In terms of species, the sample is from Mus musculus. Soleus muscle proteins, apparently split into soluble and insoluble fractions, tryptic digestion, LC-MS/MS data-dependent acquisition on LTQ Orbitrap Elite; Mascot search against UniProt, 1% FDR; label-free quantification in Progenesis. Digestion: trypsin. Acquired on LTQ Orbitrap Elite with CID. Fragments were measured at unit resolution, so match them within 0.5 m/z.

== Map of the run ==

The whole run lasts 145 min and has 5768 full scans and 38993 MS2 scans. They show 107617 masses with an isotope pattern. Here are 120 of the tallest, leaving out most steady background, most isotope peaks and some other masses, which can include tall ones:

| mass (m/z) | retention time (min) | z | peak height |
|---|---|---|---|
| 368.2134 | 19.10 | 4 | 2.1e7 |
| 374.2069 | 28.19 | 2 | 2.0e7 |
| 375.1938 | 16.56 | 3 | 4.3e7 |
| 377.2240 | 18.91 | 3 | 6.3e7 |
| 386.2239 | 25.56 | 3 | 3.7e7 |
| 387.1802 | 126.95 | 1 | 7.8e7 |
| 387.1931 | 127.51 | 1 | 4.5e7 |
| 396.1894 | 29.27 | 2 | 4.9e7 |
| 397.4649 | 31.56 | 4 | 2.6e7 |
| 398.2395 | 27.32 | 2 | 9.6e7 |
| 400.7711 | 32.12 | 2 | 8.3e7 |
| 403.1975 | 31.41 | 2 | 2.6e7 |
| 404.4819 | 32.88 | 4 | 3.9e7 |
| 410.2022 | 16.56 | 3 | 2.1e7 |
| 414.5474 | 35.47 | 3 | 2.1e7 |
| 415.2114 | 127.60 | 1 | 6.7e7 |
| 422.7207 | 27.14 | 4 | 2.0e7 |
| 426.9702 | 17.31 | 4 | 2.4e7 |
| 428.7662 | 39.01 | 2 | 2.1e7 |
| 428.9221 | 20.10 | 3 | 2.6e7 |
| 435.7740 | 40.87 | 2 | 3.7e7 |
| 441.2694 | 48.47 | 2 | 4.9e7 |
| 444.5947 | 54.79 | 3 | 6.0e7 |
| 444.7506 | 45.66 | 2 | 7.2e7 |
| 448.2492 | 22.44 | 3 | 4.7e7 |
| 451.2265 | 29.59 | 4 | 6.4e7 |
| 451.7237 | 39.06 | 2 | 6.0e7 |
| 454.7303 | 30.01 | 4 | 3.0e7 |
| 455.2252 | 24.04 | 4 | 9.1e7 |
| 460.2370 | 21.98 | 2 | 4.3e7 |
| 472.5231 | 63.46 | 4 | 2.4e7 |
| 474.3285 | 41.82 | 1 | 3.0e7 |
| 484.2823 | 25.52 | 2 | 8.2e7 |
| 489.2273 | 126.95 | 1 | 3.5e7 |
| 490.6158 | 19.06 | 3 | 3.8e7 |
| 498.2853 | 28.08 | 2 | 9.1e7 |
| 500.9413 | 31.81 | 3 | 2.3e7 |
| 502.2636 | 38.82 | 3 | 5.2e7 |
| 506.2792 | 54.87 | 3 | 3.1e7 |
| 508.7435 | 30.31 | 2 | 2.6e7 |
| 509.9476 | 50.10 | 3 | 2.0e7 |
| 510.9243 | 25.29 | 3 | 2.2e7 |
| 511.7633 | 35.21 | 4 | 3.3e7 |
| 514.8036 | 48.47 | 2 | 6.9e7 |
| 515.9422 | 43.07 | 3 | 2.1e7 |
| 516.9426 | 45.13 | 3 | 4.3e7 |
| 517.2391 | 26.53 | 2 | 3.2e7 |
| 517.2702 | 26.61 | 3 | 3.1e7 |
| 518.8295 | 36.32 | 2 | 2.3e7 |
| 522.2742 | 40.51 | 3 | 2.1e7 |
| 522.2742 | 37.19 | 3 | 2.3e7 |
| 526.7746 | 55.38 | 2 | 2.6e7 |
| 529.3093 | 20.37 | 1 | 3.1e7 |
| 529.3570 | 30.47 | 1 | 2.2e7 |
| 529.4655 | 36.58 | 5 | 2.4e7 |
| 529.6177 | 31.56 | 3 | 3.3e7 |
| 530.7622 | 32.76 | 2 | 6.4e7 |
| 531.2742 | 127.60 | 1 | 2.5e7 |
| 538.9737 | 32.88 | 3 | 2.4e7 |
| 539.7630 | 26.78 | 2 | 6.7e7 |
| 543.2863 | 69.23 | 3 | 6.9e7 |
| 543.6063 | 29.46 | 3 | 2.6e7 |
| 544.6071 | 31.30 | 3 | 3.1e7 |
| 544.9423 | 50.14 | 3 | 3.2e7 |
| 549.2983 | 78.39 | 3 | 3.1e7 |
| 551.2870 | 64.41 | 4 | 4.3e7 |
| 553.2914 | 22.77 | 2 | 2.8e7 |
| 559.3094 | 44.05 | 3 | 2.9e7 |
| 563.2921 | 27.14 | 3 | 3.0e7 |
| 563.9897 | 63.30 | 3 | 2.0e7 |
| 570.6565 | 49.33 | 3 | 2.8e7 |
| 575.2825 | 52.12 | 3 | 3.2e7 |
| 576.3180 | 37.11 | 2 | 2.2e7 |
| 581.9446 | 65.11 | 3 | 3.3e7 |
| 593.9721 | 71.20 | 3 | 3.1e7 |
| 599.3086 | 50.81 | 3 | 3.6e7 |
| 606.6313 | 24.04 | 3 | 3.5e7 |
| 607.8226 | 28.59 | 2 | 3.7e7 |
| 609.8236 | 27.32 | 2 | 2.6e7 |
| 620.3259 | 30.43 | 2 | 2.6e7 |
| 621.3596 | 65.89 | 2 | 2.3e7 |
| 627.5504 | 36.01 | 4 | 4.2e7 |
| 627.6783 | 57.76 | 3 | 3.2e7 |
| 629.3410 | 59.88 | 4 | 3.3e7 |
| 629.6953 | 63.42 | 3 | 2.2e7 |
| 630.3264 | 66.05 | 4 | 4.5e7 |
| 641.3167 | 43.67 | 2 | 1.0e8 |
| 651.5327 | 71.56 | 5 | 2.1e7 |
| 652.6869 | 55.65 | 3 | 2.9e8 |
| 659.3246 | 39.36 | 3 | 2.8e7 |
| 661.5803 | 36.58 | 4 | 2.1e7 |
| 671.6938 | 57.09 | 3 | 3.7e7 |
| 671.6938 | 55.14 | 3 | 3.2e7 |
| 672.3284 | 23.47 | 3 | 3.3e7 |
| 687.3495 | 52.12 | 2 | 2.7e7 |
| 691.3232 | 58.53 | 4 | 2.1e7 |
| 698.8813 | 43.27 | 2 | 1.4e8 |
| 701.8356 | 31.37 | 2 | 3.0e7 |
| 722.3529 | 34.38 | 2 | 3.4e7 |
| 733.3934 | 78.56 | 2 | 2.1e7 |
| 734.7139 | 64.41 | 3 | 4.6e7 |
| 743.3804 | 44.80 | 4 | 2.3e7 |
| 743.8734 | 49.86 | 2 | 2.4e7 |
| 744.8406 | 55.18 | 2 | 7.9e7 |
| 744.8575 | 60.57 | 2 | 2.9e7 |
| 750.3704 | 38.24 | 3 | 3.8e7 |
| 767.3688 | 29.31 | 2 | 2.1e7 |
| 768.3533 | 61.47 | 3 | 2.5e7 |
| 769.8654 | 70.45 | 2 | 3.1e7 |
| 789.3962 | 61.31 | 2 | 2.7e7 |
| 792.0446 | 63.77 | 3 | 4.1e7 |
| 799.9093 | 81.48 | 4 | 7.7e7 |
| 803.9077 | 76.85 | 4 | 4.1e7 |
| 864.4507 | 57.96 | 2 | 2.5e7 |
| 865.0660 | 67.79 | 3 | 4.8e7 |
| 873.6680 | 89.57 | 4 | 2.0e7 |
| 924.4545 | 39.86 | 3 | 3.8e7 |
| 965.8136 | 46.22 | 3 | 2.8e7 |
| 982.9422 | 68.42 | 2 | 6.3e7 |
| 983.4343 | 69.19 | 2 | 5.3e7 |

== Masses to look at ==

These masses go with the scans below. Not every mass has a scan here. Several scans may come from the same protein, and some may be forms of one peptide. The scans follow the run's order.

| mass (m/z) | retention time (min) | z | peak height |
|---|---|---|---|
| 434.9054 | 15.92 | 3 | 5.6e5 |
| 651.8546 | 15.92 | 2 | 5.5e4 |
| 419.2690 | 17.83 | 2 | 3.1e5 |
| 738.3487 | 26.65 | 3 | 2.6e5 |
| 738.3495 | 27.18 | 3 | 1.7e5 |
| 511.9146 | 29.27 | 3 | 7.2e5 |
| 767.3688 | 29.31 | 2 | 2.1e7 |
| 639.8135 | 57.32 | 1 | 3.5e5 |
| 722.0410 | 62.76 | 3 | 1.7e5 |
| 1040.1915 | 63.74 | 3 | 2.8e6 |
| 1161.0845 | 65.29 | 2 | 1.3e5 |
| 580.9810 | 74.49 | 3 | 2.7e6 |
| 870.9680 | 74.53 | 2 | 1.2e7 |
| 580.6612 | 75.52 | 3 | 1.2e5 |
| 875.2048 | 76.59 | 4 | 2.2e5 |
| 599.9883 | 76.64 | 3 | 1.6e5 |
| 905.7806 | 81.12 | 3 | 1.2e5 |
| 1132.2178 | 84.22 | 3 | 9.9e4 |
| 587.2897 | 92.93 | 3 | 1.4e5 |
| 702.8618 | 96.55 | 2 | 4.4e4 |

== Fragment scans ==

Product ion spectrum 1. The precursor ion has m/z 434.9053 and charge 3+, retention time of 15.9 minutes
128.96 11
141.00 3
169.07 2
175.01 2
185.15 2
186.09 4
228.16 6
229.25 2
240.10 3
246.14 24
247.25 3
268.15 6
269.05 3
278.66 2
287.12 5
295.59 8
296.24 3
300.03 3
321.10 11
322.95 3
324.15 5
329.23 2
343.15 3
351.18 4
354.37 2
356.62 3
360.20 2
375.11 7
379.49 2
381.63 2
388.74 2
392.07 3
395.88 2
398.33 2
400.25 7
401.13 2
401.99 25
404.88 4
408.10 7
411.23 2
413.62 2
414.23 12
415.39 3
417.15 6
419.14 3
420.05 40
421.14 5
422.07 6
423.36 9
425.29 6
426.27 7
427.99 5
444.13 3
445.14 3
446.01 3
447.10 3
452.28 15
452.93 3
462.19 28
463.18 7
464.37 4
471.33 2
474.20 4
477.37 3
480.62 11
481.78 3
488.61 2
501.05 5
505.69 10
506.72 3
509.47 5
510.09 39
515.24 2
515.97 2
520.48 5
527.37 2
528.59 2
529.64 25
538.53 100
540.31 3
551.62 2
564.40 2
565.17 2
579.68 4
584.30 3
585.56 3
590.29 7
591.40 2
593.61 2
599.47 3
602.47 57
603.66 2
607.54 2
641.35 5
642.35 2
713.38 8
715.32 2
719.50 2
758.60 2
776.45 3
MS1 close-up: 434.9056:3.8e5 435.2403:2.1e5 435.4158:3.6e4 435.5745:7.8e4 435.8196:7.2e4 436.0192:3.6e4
Interpreted peaks:
y1: 175.01
y2: 246.14
y3: 375.11
y4: 462.19
y5: 590.29
y8²⁺: 452.28
y9²⁺: 538.53
y10²⁺: 602.47
y10³⁺: 401.99
b3: 400.25
b4: 471.33
b5: 584.30
b6: 713.38
b3 M+1: 401.13
y4 M+1: 463.18
y5 M+1: 591.40
Match: VKD[+57.0215]ALEKSEAR, probability 25%; or VKDALE[+57.0215]KSEAR, probability 20%; or VK[+57.0215]DALEKSEAR, probability 15%; or [+57.0215]-VKDALEKSEAR, probability 10%; or none of these, probability 30%
The site of the modification is ambiguous.

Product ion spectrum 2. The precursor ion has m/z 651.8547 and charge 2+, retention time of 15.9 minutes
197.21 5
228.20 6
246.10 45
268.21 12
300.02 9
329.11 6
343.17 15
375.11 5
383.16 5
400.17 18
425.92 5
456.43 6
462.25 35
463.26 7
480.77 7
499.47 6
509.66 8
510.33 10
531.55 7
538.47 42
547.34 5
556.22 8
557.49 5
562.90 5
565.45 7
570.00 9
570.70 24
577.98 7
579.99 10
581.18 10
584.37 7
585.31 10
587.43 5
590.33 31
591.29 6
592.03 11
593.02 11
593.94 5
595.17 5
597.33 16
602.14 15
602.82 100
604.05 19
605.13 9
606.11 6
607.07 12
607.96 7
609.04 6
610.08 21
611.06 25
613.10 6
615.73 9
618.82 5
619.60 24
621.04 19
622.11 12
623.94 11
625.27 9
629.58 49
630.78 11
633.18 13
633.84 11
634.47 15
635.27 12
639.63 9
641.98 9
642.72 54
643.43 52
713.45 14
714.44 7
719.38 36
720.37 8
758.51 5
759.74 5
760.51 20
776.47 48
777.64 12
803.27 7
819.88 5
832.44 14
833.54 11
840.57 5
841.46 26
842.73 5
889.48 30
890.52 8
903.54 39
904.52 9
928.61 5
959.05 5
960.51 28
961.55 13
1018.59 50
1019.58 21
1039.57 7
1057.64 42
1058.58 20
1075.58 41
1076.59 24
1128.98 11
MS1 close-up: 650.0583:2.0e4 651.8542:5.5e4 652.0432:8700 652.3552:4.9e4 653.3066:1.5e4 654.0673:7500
Interpreted peaks: none
Match: none found

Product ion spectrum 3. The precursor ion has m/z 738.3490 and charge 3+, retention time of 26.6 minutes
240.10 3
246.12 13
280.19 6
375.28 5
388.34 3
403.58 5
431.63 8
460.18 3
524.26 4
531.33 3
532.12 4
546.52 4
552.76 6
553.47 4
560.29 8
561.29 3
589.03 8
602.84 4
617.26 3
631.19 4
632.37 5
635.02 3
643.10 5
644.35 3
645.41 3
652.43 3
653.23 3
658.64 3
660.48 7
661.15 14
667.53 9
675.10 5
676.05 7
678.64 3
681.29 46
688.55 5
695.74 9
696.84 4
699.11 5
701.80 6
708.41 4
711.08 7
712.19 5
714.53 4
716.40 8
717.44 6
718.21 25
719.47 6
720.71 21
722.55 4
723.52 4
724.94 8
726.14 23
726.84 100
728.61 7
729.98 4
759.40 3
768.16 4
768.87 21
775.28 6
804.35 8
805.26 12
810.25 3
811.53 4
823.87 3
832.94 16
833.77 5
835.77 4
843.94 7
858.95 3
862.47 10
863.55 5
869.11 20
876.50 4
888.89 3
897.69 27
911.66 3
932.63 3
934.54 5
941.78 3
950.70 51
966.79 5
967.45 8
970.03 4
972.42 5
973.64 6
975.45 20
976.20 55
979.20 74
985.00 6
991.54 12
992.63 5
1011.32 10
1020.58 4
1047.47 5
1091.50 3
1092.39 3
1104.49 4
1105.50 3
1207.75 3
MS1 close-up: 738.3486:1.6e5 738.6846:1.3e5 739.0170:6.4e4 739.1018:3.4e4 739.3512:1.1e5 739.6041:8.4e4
Interpreted peaks:
y2: 246.12
y3: 375.28
y4: 560.29
y7: 862.47
y8: 991.54
y9: 1104.49
y12²⁺: 724.94
y13²⁺: 768.87
y14²⁺: 832.94
y15²⁺: 897.69
y16²⁺: 979.20
y17³⁺: 695.74
b11-H2O²⁺: 667.53
b16-H2O²⁺: 975.45
y11²⁺ or b5-NH3: 661.15
b17-H2O²⁺ or b17-NH3²⁺: 1011.32
y4 M+1: 561.29
y7 M+1: 863.55
y8 M+1: 992.63
y9 M+1: 1105.50
Match: QKYEESQSELESSQK[+57.0215]EAR, probability 70%; or QKYEESQSELESSQKE[+57.0215]AR, probability 5%; or none of these, probability 25%
The site of the modification is ambiguous.

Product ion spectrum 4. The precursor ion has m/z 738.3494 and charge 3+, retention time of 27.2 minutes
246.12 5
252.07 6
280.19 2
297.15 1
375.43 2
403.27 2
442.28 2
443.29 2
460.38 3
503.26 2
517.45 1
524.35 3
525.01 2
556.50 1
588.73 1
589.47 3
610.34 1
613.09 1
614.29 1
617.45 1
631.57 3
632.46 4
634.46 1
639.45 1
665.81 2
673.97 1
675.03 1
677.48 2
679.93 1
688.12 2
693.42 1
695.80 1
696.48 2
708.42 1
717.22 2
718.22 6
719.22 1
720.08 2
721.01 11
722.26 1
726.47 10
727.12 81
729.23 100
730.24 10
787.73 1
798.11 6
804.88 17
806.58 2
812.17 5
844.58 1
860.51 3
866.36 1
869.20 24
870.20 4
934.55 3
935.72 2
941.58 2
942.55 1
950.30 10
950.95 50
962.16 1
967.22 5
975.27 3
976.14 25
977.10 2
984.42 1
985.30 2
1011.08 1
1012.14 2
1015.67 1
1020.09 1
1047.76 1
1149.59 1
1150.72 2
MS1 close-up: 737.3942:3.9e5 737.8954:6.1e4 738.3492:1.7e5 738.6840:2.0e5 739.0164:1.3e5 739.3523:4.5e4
Interpreted peaks:
y2: 246.12
y4²⁺: 252.07
y8: 934.55
y9²⁺: 524.35
y11²⁺: 632.46
y15²⁺: 869.20
b7: 950.30
b5-H2O: 717.22
y8 M+1: 935.72
Match: [+57.0215]-QKYEESQSELESSQKEAR, probability 60%; or QK[+57.0215]YEESQSELESSQKEAR, probability 10%; or none of these, probability 30%
The site of the modification is ambiguous.

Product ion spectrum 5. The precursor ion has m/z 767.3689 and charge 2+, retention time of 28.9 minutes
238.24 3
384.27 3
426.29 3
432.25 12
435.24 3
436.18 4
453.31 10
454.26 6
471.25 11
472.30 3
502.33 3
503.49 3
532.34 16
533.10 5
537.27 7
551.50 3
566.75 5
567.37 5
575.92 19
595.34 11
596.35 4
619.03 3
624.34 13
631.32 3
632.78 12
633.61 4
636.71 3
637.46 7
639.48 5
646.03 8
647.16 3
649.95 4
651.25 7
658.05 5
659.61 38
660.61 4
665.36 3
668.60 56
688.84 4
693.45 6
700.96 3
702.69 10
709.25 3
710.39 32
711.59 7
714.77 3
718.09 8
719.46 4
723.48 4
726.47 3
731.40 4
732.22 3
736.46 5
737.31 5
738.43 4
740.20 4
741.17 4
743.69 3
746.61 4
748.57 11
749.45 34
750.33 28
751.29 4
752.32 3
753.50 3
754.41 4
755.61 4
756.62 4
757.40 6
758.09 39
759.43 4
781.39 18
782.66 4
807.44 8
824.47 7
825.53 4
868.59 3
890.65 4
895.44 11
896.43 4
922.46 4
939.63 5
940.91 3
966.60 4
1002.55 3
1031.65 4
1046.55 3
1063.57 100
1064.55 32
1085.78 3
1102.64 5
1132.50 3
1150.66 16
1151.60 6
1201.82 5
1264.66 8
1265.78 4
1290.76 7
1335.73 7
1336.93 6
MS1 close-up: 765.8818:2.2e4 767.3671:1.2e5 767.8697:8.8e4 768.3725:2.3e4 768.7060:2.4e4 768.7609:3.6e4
Interpreted peaks:
y3: 432.25
y4: 595.34
y5: 710.39
y6: 781.39
y7: 895.44
y9: 1063.57
y9²⁺: 532.34
y10: 1150.66
y10²⁺: 575.92
y11: 1264.66
y11²⁺: 632.78
y12: 1335.73
y12²⁺: 668.60
y13²⁺: 718.09
b4: 384.27
b5: 471.25
b7: 639.48
b9: 824.47
b10: 939.63
b11: 1102.64
y9-NH3: 1046.55
y12-H2O²⁺: 659.61
b5-H2O: 453.31
b8-NH3: 736.46
b9-NH3: 807.44
b10-NH3: 922.46
precursor-H2O²⁺: 758.09
b5 M+1: 472.30
y4 M+1: 596.35
b9 M+1: 825.53
y7 M+1: 896.43
y9 M+1: 1064.55
y10 M+1: 1151.60
y11 M+1: 1265.78
Match: VVANSPANADYQER, probability 99%

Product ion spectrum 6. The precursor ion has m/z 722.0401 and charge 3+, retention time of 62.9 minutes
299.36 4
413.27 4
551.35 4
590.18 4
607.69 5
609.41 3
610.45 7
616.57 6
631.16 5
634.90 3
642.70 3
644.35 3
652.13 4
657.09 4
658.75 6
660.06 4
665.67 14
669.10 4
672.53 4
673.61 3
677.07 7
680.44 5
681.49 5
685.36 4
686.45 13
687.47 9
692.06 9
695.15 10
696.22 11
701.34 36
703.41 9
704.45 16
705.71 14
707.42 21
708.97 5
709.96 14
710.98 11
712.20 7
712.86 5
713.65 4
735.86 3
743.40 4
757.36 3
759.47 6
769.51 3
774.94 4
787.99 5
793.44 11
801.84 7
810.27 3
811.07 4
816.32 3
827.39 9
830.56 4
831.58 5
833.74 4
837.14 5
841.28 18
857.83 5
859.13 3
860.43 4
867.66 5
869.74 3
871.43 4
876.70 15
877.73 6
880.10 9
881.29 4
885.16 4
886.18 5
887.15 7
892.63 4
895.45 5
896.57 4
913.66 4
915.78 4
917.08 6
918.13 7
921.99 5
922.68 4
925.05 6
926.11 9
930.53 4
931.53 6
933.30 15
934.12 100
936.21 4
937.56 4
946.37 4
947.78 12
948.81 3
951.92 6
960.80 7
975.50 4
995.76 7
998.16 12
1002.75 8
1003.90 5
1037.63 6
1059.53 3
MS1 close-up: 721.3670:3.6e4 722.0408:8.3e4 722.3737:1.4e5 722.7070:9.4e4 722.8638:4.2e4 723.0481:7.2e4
Interpreted peaks:
y4: 551.35
y5: 680.44
y6: 793.44
y7: 930.53
y8: 1059.53
y11²⁺: 695.15
y13²⁺: 841.28
y14²⁺: 876.70
y15²⁺: 933.30
y16³⁺: 665.67
b3: 413.27
b11²⁺: 686.45
Match: [+57.0215]-LKNAYEESLEHLETFKR, probability 40%; or LK[+57.0215]NAYEESLEHLETFKR, probability 30%; or none of these, probability 30%
The site of the modification is ambiguous.

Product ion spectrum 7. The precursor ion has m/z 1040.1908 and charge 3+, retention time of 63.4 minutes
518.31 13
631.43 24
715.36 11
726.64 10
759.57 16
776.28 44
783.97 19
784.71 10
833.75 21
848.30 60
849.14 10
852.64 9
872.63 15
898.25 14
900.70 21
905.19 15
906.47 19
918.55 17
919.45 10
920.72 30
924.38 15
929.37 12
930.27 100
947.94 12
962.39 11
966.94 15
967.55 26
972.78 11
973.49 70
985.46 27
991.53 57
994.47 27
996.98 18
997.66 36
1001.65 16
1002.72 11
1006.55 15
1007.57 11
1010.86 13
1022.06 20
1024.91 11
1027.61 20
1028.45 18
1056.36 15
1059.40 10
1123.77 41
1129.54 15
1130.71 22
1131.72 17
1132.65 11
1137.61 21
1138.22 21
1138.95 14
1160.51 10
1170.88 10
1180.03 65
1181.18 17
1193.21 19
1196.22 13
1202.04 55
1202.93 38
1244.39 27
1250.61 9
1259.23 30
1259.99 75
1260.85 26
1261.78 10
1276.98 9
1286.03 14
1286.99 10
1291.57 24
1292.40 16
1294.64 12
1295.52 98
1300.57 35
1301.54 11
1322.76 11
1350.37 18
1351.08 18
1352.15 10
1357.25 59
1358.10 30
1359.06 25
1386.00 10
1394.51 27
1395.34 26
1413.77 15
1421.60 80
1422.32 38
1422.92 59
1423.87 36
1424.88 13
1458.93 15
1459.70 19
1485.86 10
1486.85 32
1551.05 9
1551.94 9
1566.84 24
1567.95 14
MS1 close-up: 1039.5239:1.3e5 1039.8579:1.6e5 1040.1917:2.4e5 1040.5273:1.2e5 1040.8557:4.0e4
Interpreted peaks:
y8: 967.55
y10: 1137.61
b9: 930.27
b25²⁺: 1291.57
b26²⁺: 1357.25
b27²⁺: 1421.60
b28²⁺: 1486.85
y9-H2O: 1006.55
b19²⁺ or y18²⁺: 991.53
y9-H2O M+1: 1007.57
Match: ASNGDAWVEAHGKLYSPSQ[-17.0265]IGAFVLMKMK, probability 55%; or none of these, probability 45%

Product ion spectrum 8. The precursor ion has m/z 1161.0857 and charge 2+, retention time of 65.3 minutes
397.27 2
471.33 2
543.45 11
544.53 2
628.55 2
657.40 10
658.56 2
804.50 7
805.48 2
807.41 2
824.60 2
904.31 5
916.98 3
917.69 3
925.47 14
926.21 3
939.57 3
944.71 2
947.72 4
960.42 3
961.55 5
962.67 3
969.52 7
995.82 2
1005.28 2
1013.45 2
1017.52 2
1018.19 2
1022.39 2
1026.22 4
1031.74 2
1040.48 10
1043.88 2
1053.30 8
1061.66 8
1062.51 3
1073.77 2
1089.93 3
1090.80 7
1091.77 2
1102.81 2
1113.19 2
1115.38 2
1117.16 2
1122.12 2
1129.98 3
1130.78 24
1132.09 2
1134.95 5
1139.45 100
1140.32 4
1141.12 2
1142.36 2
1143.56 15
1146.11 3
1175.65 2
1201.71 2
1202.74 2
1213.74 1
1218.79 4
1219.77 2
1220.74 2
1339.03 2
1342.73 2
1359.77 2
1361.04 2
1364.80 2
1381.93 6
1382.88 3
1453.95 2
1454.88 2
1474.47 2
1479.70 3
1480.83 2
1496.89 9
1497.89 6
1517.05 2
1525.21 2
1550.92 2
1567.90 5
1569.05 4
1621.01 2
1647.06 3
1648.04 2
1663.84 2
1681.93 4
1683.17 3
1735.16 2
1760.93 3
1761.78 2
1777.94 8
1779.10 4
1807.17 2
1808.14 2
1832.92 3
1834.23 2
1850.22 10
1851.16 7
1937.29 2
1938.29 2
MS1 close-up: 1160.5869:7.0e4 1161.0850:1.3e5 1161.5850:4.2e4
Interpreted peaks:
y5: 543.45
y8: 961.55
y9: 1090.80
y10: 1218.79
y11: 1381.93
y12: 1496.89
y13: 1567.90
y14: 1681.93
y16: 1850.22
y16²⁺: 925.47
y18²⁺: 1026.22
y19²⁺: 1061.66
b5: 471.33
b9: 824.60
b10: 939.57
b13: 1359.77
b16: 1777.94
y10-NH3: 1201.71
y11-NH3: 1364.80
y13-NH3: 1550.92
y14-H2O: 1663.84
y16-NH3: 1832.92
b16-NH3: 1760.93
a12: 1202.74
y5 M+1: 544.53
y8 M+1: 962.67
y9 M+1: 1091.77
y10 M+1: 1219.77
y11 M+1: 1382.88
y13 M+1: 1569.05
b16-NH3 M+1: 1761.78
b16 M+1: 1779.10
y16 M+1: 1851.16
Match: VVANSPANADYQERFN[+0.9840]PSVLK selected as M+1, probability 55%; or VVANSPANADYQ[+0.9840]ERFNPSVLK selected as M+1, probability 5%; or none of these, probability 40%

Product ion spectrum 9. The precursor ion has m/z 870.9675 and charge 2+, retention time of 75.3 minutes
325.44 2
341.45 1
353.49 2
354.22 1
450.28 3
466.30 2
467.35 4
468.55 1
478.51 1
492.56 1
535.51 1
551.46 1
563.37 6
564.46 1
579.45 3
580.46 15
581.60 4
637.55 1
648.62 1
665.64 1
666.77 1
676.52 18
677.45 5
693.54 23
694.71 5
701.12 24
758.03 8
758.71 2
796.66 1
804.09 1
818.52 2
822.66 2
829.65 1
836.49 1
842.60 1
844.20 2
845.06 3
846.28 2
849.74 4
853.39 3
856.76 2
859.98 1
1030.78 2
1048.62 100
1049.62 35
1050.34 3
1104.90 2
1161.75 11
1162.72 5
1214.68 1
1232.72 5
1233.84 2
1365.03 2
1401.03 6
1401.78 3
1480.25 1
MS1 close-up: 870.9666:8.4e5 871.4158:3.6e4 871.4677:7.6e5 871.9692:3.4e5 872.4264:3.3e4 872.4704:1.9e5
Interpreted peaks:
y9: 1048.62
y10: 1161.75
y11: 1232.72
y13²⁺: 701.12
y14²⁺: 758.03
b6: 580.46
b7: 693.54
y8-H2O²⁺: 467.35
b6-NH3: 563.37
b7-NH3: 676.52
b6-NH3 M+1: 564.46
b7-NH3 M+1: 677.45
b7 M+1: 694.71
y9 M+1: 1049.62
y10 M+1: 1162.72
Match: ILNPAAIPEGQFIDSR, probability 99%

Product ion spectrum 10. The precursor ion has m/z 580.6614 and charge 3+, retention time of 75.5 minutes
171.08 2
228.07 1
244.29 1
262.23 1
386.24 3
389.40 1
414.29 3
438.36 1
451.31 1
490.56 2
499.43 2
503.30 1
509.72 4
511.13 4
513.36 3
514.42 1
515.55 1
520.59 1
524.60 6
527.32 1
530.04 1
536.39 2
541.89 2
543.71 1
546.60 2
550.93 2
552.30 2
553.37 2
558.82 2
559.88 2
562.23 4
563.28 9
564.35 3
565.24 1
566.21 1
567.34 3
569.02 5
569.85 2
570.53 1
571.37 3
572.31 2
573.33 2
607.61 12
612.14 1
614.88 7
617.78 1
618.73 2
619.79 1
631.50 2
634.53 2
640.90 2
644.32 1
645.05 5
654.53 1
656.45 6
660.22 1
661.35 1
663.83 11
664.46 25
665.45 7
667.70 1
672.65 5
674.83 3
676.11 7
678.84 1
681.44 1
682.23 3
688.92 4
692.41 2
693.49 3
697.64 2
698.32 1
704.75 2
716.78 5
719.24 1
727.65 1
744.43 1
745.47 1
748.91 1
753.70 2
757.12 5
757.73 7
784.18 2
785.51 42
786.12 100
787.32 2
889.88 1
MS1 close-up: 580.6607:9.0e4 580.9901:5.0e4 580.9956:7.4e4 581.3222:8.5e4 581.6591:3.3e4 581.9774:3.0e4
Interpreted peaks:
y10²⁺: 558.82
y11²⁺: 607.61
y12²⁺: 663.83
y13²⁺: 757.12
y14²⁺: 785.51
b4: 414.29
Match: GIGWIPIGSLDQEKVK, probability 85%; or none of these, probability 15%

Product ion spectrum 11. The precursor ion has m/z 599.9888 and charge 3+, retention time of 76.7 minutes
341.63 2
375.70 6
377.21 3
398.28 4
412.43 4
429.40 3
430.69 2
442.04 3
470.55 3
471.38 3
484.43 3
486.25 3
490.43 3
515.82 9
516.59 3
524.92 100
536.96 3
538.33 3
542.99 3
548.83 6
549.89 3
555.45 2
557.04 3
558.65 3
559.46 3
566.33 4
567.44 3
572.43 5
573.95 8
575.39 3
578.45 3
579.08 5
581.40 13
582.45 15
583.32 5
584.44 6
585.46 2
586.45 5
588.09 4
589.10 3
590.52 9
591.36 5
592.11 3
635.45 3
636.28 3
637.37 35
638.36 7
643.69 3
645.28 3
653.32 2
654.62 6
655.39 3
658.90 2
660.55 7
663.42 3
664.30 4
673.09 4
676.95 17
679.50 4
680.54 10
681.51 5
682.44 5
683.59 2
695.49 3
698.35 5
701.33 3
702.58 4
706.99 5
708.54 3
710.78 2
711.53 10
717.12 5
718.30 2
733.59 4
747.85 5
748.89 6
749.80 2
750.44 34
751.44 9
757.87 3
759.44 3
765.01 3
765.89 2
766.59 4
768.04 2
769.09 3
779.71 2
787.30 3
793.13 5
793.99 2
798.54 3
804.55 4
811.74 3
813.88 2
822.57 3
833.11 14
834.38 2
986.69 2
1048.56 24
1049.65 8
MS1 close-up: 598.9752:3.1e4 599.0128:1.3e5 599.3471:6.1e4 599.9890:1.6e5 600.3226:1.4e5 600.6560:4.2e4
Interpreted peaks:
y3: 377.21
y9: 1048.56
y9²⁺: 524.92
b3: 398.28
b5: 566.33
b7: 750.44
b13²⁺: 711.53
y9-H2O²⁺: 515.82
y10²⁺ or b11²⁺: 581.40
y5 or b6: 637.37
b7 M+1: 751.44
y9 M+1: 1049.65
Match: [+57.0215]-ILNPAAIPEGQFIDSR, probability 75%; or none of these, probability 25%

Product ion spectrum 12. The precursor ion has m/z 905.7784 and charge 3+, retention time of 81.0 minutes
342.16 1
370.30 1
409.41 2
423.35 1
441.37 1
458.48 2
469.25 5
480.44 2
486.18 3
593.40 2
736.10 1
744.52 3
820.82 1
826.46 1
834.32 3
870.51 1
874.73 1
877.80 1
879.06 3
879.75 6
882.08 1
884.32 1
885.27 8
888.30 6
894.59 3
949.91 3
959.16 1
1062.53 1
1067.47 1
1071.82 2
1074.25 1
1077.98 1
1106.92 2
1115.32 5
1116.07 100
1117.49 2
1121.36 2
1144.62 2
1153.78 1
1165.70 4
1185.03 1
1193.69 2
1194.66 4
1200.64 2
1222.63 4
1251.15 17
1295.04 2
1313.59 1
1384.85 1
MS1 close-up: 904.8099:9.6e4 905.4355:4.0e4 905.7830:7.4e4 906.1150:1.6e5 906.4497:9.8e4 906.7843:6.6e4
Interpreted peaks: none
Match: unassigned

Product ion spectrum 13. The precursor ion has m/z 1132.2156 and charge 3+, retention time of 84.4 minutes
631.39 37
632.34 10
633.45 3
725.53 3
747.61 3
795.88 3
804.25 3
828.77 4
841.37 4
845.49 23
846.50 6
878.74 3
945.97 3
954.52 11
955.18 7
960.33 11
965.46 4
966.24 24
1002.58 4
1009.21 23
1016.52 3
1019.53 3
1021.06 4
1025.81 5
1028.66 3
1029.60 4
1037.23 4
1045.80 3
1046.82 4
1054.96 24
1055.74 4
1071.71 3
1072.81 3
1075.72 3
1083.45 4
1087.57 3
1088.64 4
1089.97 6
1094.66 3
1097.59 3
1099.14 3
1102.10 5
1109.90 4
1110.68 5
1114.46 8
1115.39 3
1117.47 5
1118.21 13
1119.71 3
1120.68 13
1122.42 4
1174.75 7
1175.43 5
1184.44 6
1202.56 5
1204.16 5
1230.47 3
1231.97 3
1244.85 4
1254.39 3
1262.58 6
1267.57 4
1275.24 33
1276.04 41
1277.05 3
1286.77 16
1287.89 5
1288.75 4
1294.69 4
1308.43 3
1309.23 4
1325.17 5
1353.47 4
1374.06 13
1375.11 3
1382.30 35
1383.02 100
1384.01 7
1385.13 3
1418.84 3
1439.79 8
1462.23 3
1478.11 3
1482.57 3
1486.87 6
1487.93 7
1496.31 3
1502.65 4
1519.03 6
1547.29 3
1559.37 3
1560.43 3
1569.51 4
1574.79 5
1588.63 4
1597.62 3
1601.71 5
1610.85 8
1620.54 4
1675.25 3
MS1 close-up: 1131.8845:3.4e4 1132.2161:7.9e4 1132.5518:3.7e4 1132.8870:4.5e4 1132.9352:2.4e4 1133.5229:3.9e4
Interpreted peaks:
y8: 845.49
y10: 1088.64
y19²⁺: 1054.96
y25³⁺: 966.24
y26³⁺: 1009.21
b8: 1028.66
b10: 1286.77
b12: 1486.87
b21²⁺: 1276.04
b28²⁺: 1610.85
y6 or b5: 631.39
y9 or b24³⁺: 960.33
y24²⁺ or b23²⁺: 1382.30
y8 M+1: 846.50
b10 M+1: 1287.89
Match: LQEEMLQREEAESTLQ[+0.9840]SFRQDVDNASLAR, probability 50%; or LQEEMLQREEAESTLQSFRQ[+0.9840]DVDNASLAR, probability 25%; or LQEEMLQREEAESTLQSFRQDVDN[+0.9840]ASLAR, probability 15%
The site of the modification is ambiguous.

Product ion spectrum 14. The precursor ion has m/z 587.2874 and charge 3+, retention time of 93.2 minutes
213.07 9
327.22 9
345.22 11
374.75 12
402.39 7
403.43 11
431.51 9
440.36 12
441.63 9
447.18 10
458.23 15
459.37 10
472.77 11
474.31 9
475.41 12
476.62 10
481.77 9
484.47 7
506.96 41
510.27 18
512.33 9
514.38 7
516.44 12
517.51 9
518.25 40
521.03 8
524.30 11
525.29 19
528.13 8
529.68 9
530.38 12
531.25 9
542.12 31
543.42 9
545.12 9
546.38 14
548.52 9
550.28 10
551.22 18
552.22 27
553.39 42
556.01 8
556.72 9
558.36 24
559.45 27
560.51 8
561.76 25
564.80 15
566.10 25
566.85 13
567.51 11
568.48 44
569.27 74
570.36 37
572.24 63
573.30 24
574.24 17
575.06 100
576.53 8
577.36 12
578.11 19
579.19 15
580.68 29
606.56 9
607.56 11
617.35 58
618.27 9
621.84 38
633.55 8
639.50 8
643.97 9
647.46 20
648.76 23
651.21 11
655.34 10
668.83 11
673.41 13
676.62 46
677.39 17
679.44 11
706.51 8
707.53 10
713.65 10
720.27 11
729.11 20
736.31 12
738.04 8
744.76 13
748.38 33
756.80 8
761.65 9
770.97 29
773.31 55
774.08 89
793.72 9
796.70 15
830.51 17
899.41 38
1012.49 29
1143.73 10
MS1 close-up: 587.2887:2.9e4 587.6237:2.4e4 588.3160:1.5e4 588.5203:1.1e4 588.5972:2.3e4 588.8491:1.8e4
Interpreted peaks:
y4: 518.25
y5: 617.35
y6: 748.38
y7²⁺: 431.51
y9²⁺: 553.39
b4: 542.12
b5: 655.34
b7: 899.41
b8: 1012.49
b8²⁺: 506.96
b9²⁺: 572.24
b10²⁺: 621.84
b11²⁺: 679.44
b12²⁺: 729.11
a4: 514.38
y5 M+1: 618.27
Match: [+57.0215]-LQNEIEDLMVDVER, probability 30%; or none of these, probability 70%

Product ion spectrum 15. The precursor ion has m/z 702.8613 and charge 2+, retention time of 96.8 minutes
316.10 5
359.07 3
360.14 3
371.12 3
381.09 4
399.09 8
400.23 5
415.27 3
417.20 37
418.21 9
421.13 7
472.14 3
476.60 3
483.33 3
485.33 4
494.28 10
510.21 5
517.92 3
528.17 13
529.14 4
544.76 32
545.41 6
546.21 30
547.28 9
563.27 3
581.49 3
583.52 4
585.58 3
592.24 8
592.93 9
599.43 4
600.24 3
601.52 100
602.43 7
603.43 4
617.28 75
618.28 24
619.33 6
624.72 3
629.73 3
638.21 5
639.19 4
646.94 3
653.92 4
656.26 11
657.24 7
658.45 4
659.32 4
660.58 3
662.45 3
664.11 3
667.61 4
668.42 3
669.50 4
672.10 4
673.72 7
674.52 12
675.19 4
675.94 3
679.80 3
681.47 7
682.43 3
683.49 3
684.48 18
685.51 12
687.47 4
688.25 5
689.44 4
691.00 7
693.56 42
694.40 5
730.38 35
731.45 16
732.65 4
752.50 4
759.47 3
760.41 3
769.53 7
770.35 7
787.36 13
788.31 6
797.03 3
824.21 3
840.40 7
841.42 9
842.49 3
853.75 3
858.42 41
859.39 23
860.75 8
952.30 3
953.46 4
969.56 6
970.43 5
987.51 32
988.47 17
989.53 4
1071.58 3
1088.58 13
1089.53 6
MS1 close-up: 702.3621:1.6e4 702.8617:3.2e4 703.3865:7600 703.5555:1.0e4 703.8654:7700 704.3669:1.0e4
Interpreted peaks:
y3: 418.21
y4: 547.28
y6: 731.45
b5: 546.21
b6: 617.28
b8: 787.36
b9: 858.42
b10: 987.51
y8-H2O: 841.42
b5-H2O: 528.17
b7-H2O: 656.26
b9-H2O: 840.40
precursor-H2O²⁺: 693.56
b5-H2O M+1: 529.14
b8 M+1: 788.31
b10 M+1: 988.47
Match: MDELGAGIAQ[+0.9840]SRR, probability 35%; or MDELGAGIAQSRR selected as M+1, probability 25%; or FDPEELEKRNK, probability 5%; or none of these, probability 35%

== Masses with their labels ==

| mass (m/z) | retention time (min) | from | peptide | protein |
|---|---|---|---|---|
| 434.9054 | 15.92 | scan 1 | VKD[+57.0215]ALEKSEAR (only a guess) | Myh7 (or a close relative), if the peptide is right |
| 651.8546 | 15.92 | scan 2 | unlabelled | - |
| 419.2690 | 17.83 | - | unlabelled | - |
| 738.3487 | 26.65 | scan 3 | QKYEESQSELESSQK[+57.0215]EAR (uncertain) | Myh7 (or a close relative), if the peptide is right |
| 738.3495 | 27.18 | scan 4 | [+57.0215]-QKYEESQSELESSQKEAR (uncertain) | Myh7 (or a close relative), if the peptide is right |
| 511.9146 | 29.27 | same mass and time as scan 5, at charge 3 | VVANSPANADYQER | Ldb3 (or a close relative) |
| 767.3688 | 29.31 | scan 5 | VVANSPANADYQER | Ldb3 (or a close relative) |
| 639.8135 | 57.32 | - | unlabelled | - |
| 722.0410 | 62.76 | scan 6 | [+57.0215]-LKNAYEESLEHLETFKR (only a guess) | Myh7 (or a close relative), if the peptide is right |
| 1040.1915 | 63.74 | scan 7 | ASNGDAWVEAHGKLYSPSQ[-17.0265]IGAFVLMKMK (uncertain) | Hspa9, if the peptide is right |
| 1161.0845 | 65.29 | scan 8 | VVANSPANADYQERFN[+0.9840]PSVLK selected as M+1 (uncertain) | Ldb3 (or a close relative), if the peptide is right |
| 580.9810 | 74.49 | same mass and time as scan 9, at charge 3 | ILNPAAIPEGQFIDSR | Myh7 (or a close relative) |
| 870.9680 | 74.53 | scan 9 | ILNPAAIPEGQFIDSR | Myh7 (or a close relative) |
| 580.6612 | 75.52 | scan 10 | GIGWIPIGSLDQEKVK | - |
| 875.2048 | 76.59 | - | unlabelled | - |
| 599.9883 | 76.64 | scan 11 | [+57.0215]-ILNPAAIPEGQFIDSR (uncertain) | Myh7 (or a close relative), if the peptide is right |
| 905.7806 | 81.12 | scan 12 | unlabelled | - |
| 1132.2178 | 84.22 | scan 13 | LQEEMLQREEAESTLQ[+0.9840]SFRQDVDNASLAR (site uncertain) | Vim |
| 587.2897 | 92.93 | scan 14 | [+57.0215]-LQNEIEDLMVDVER (only a guess) | Myh7 (or a close relative), if the peptide is right |
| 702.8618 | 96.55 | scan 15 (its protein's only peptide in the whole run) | MDELGAGIAQ[+0.9840]SRR (only a guess) | Trim47, if the peptide is right (rests on one peptide) |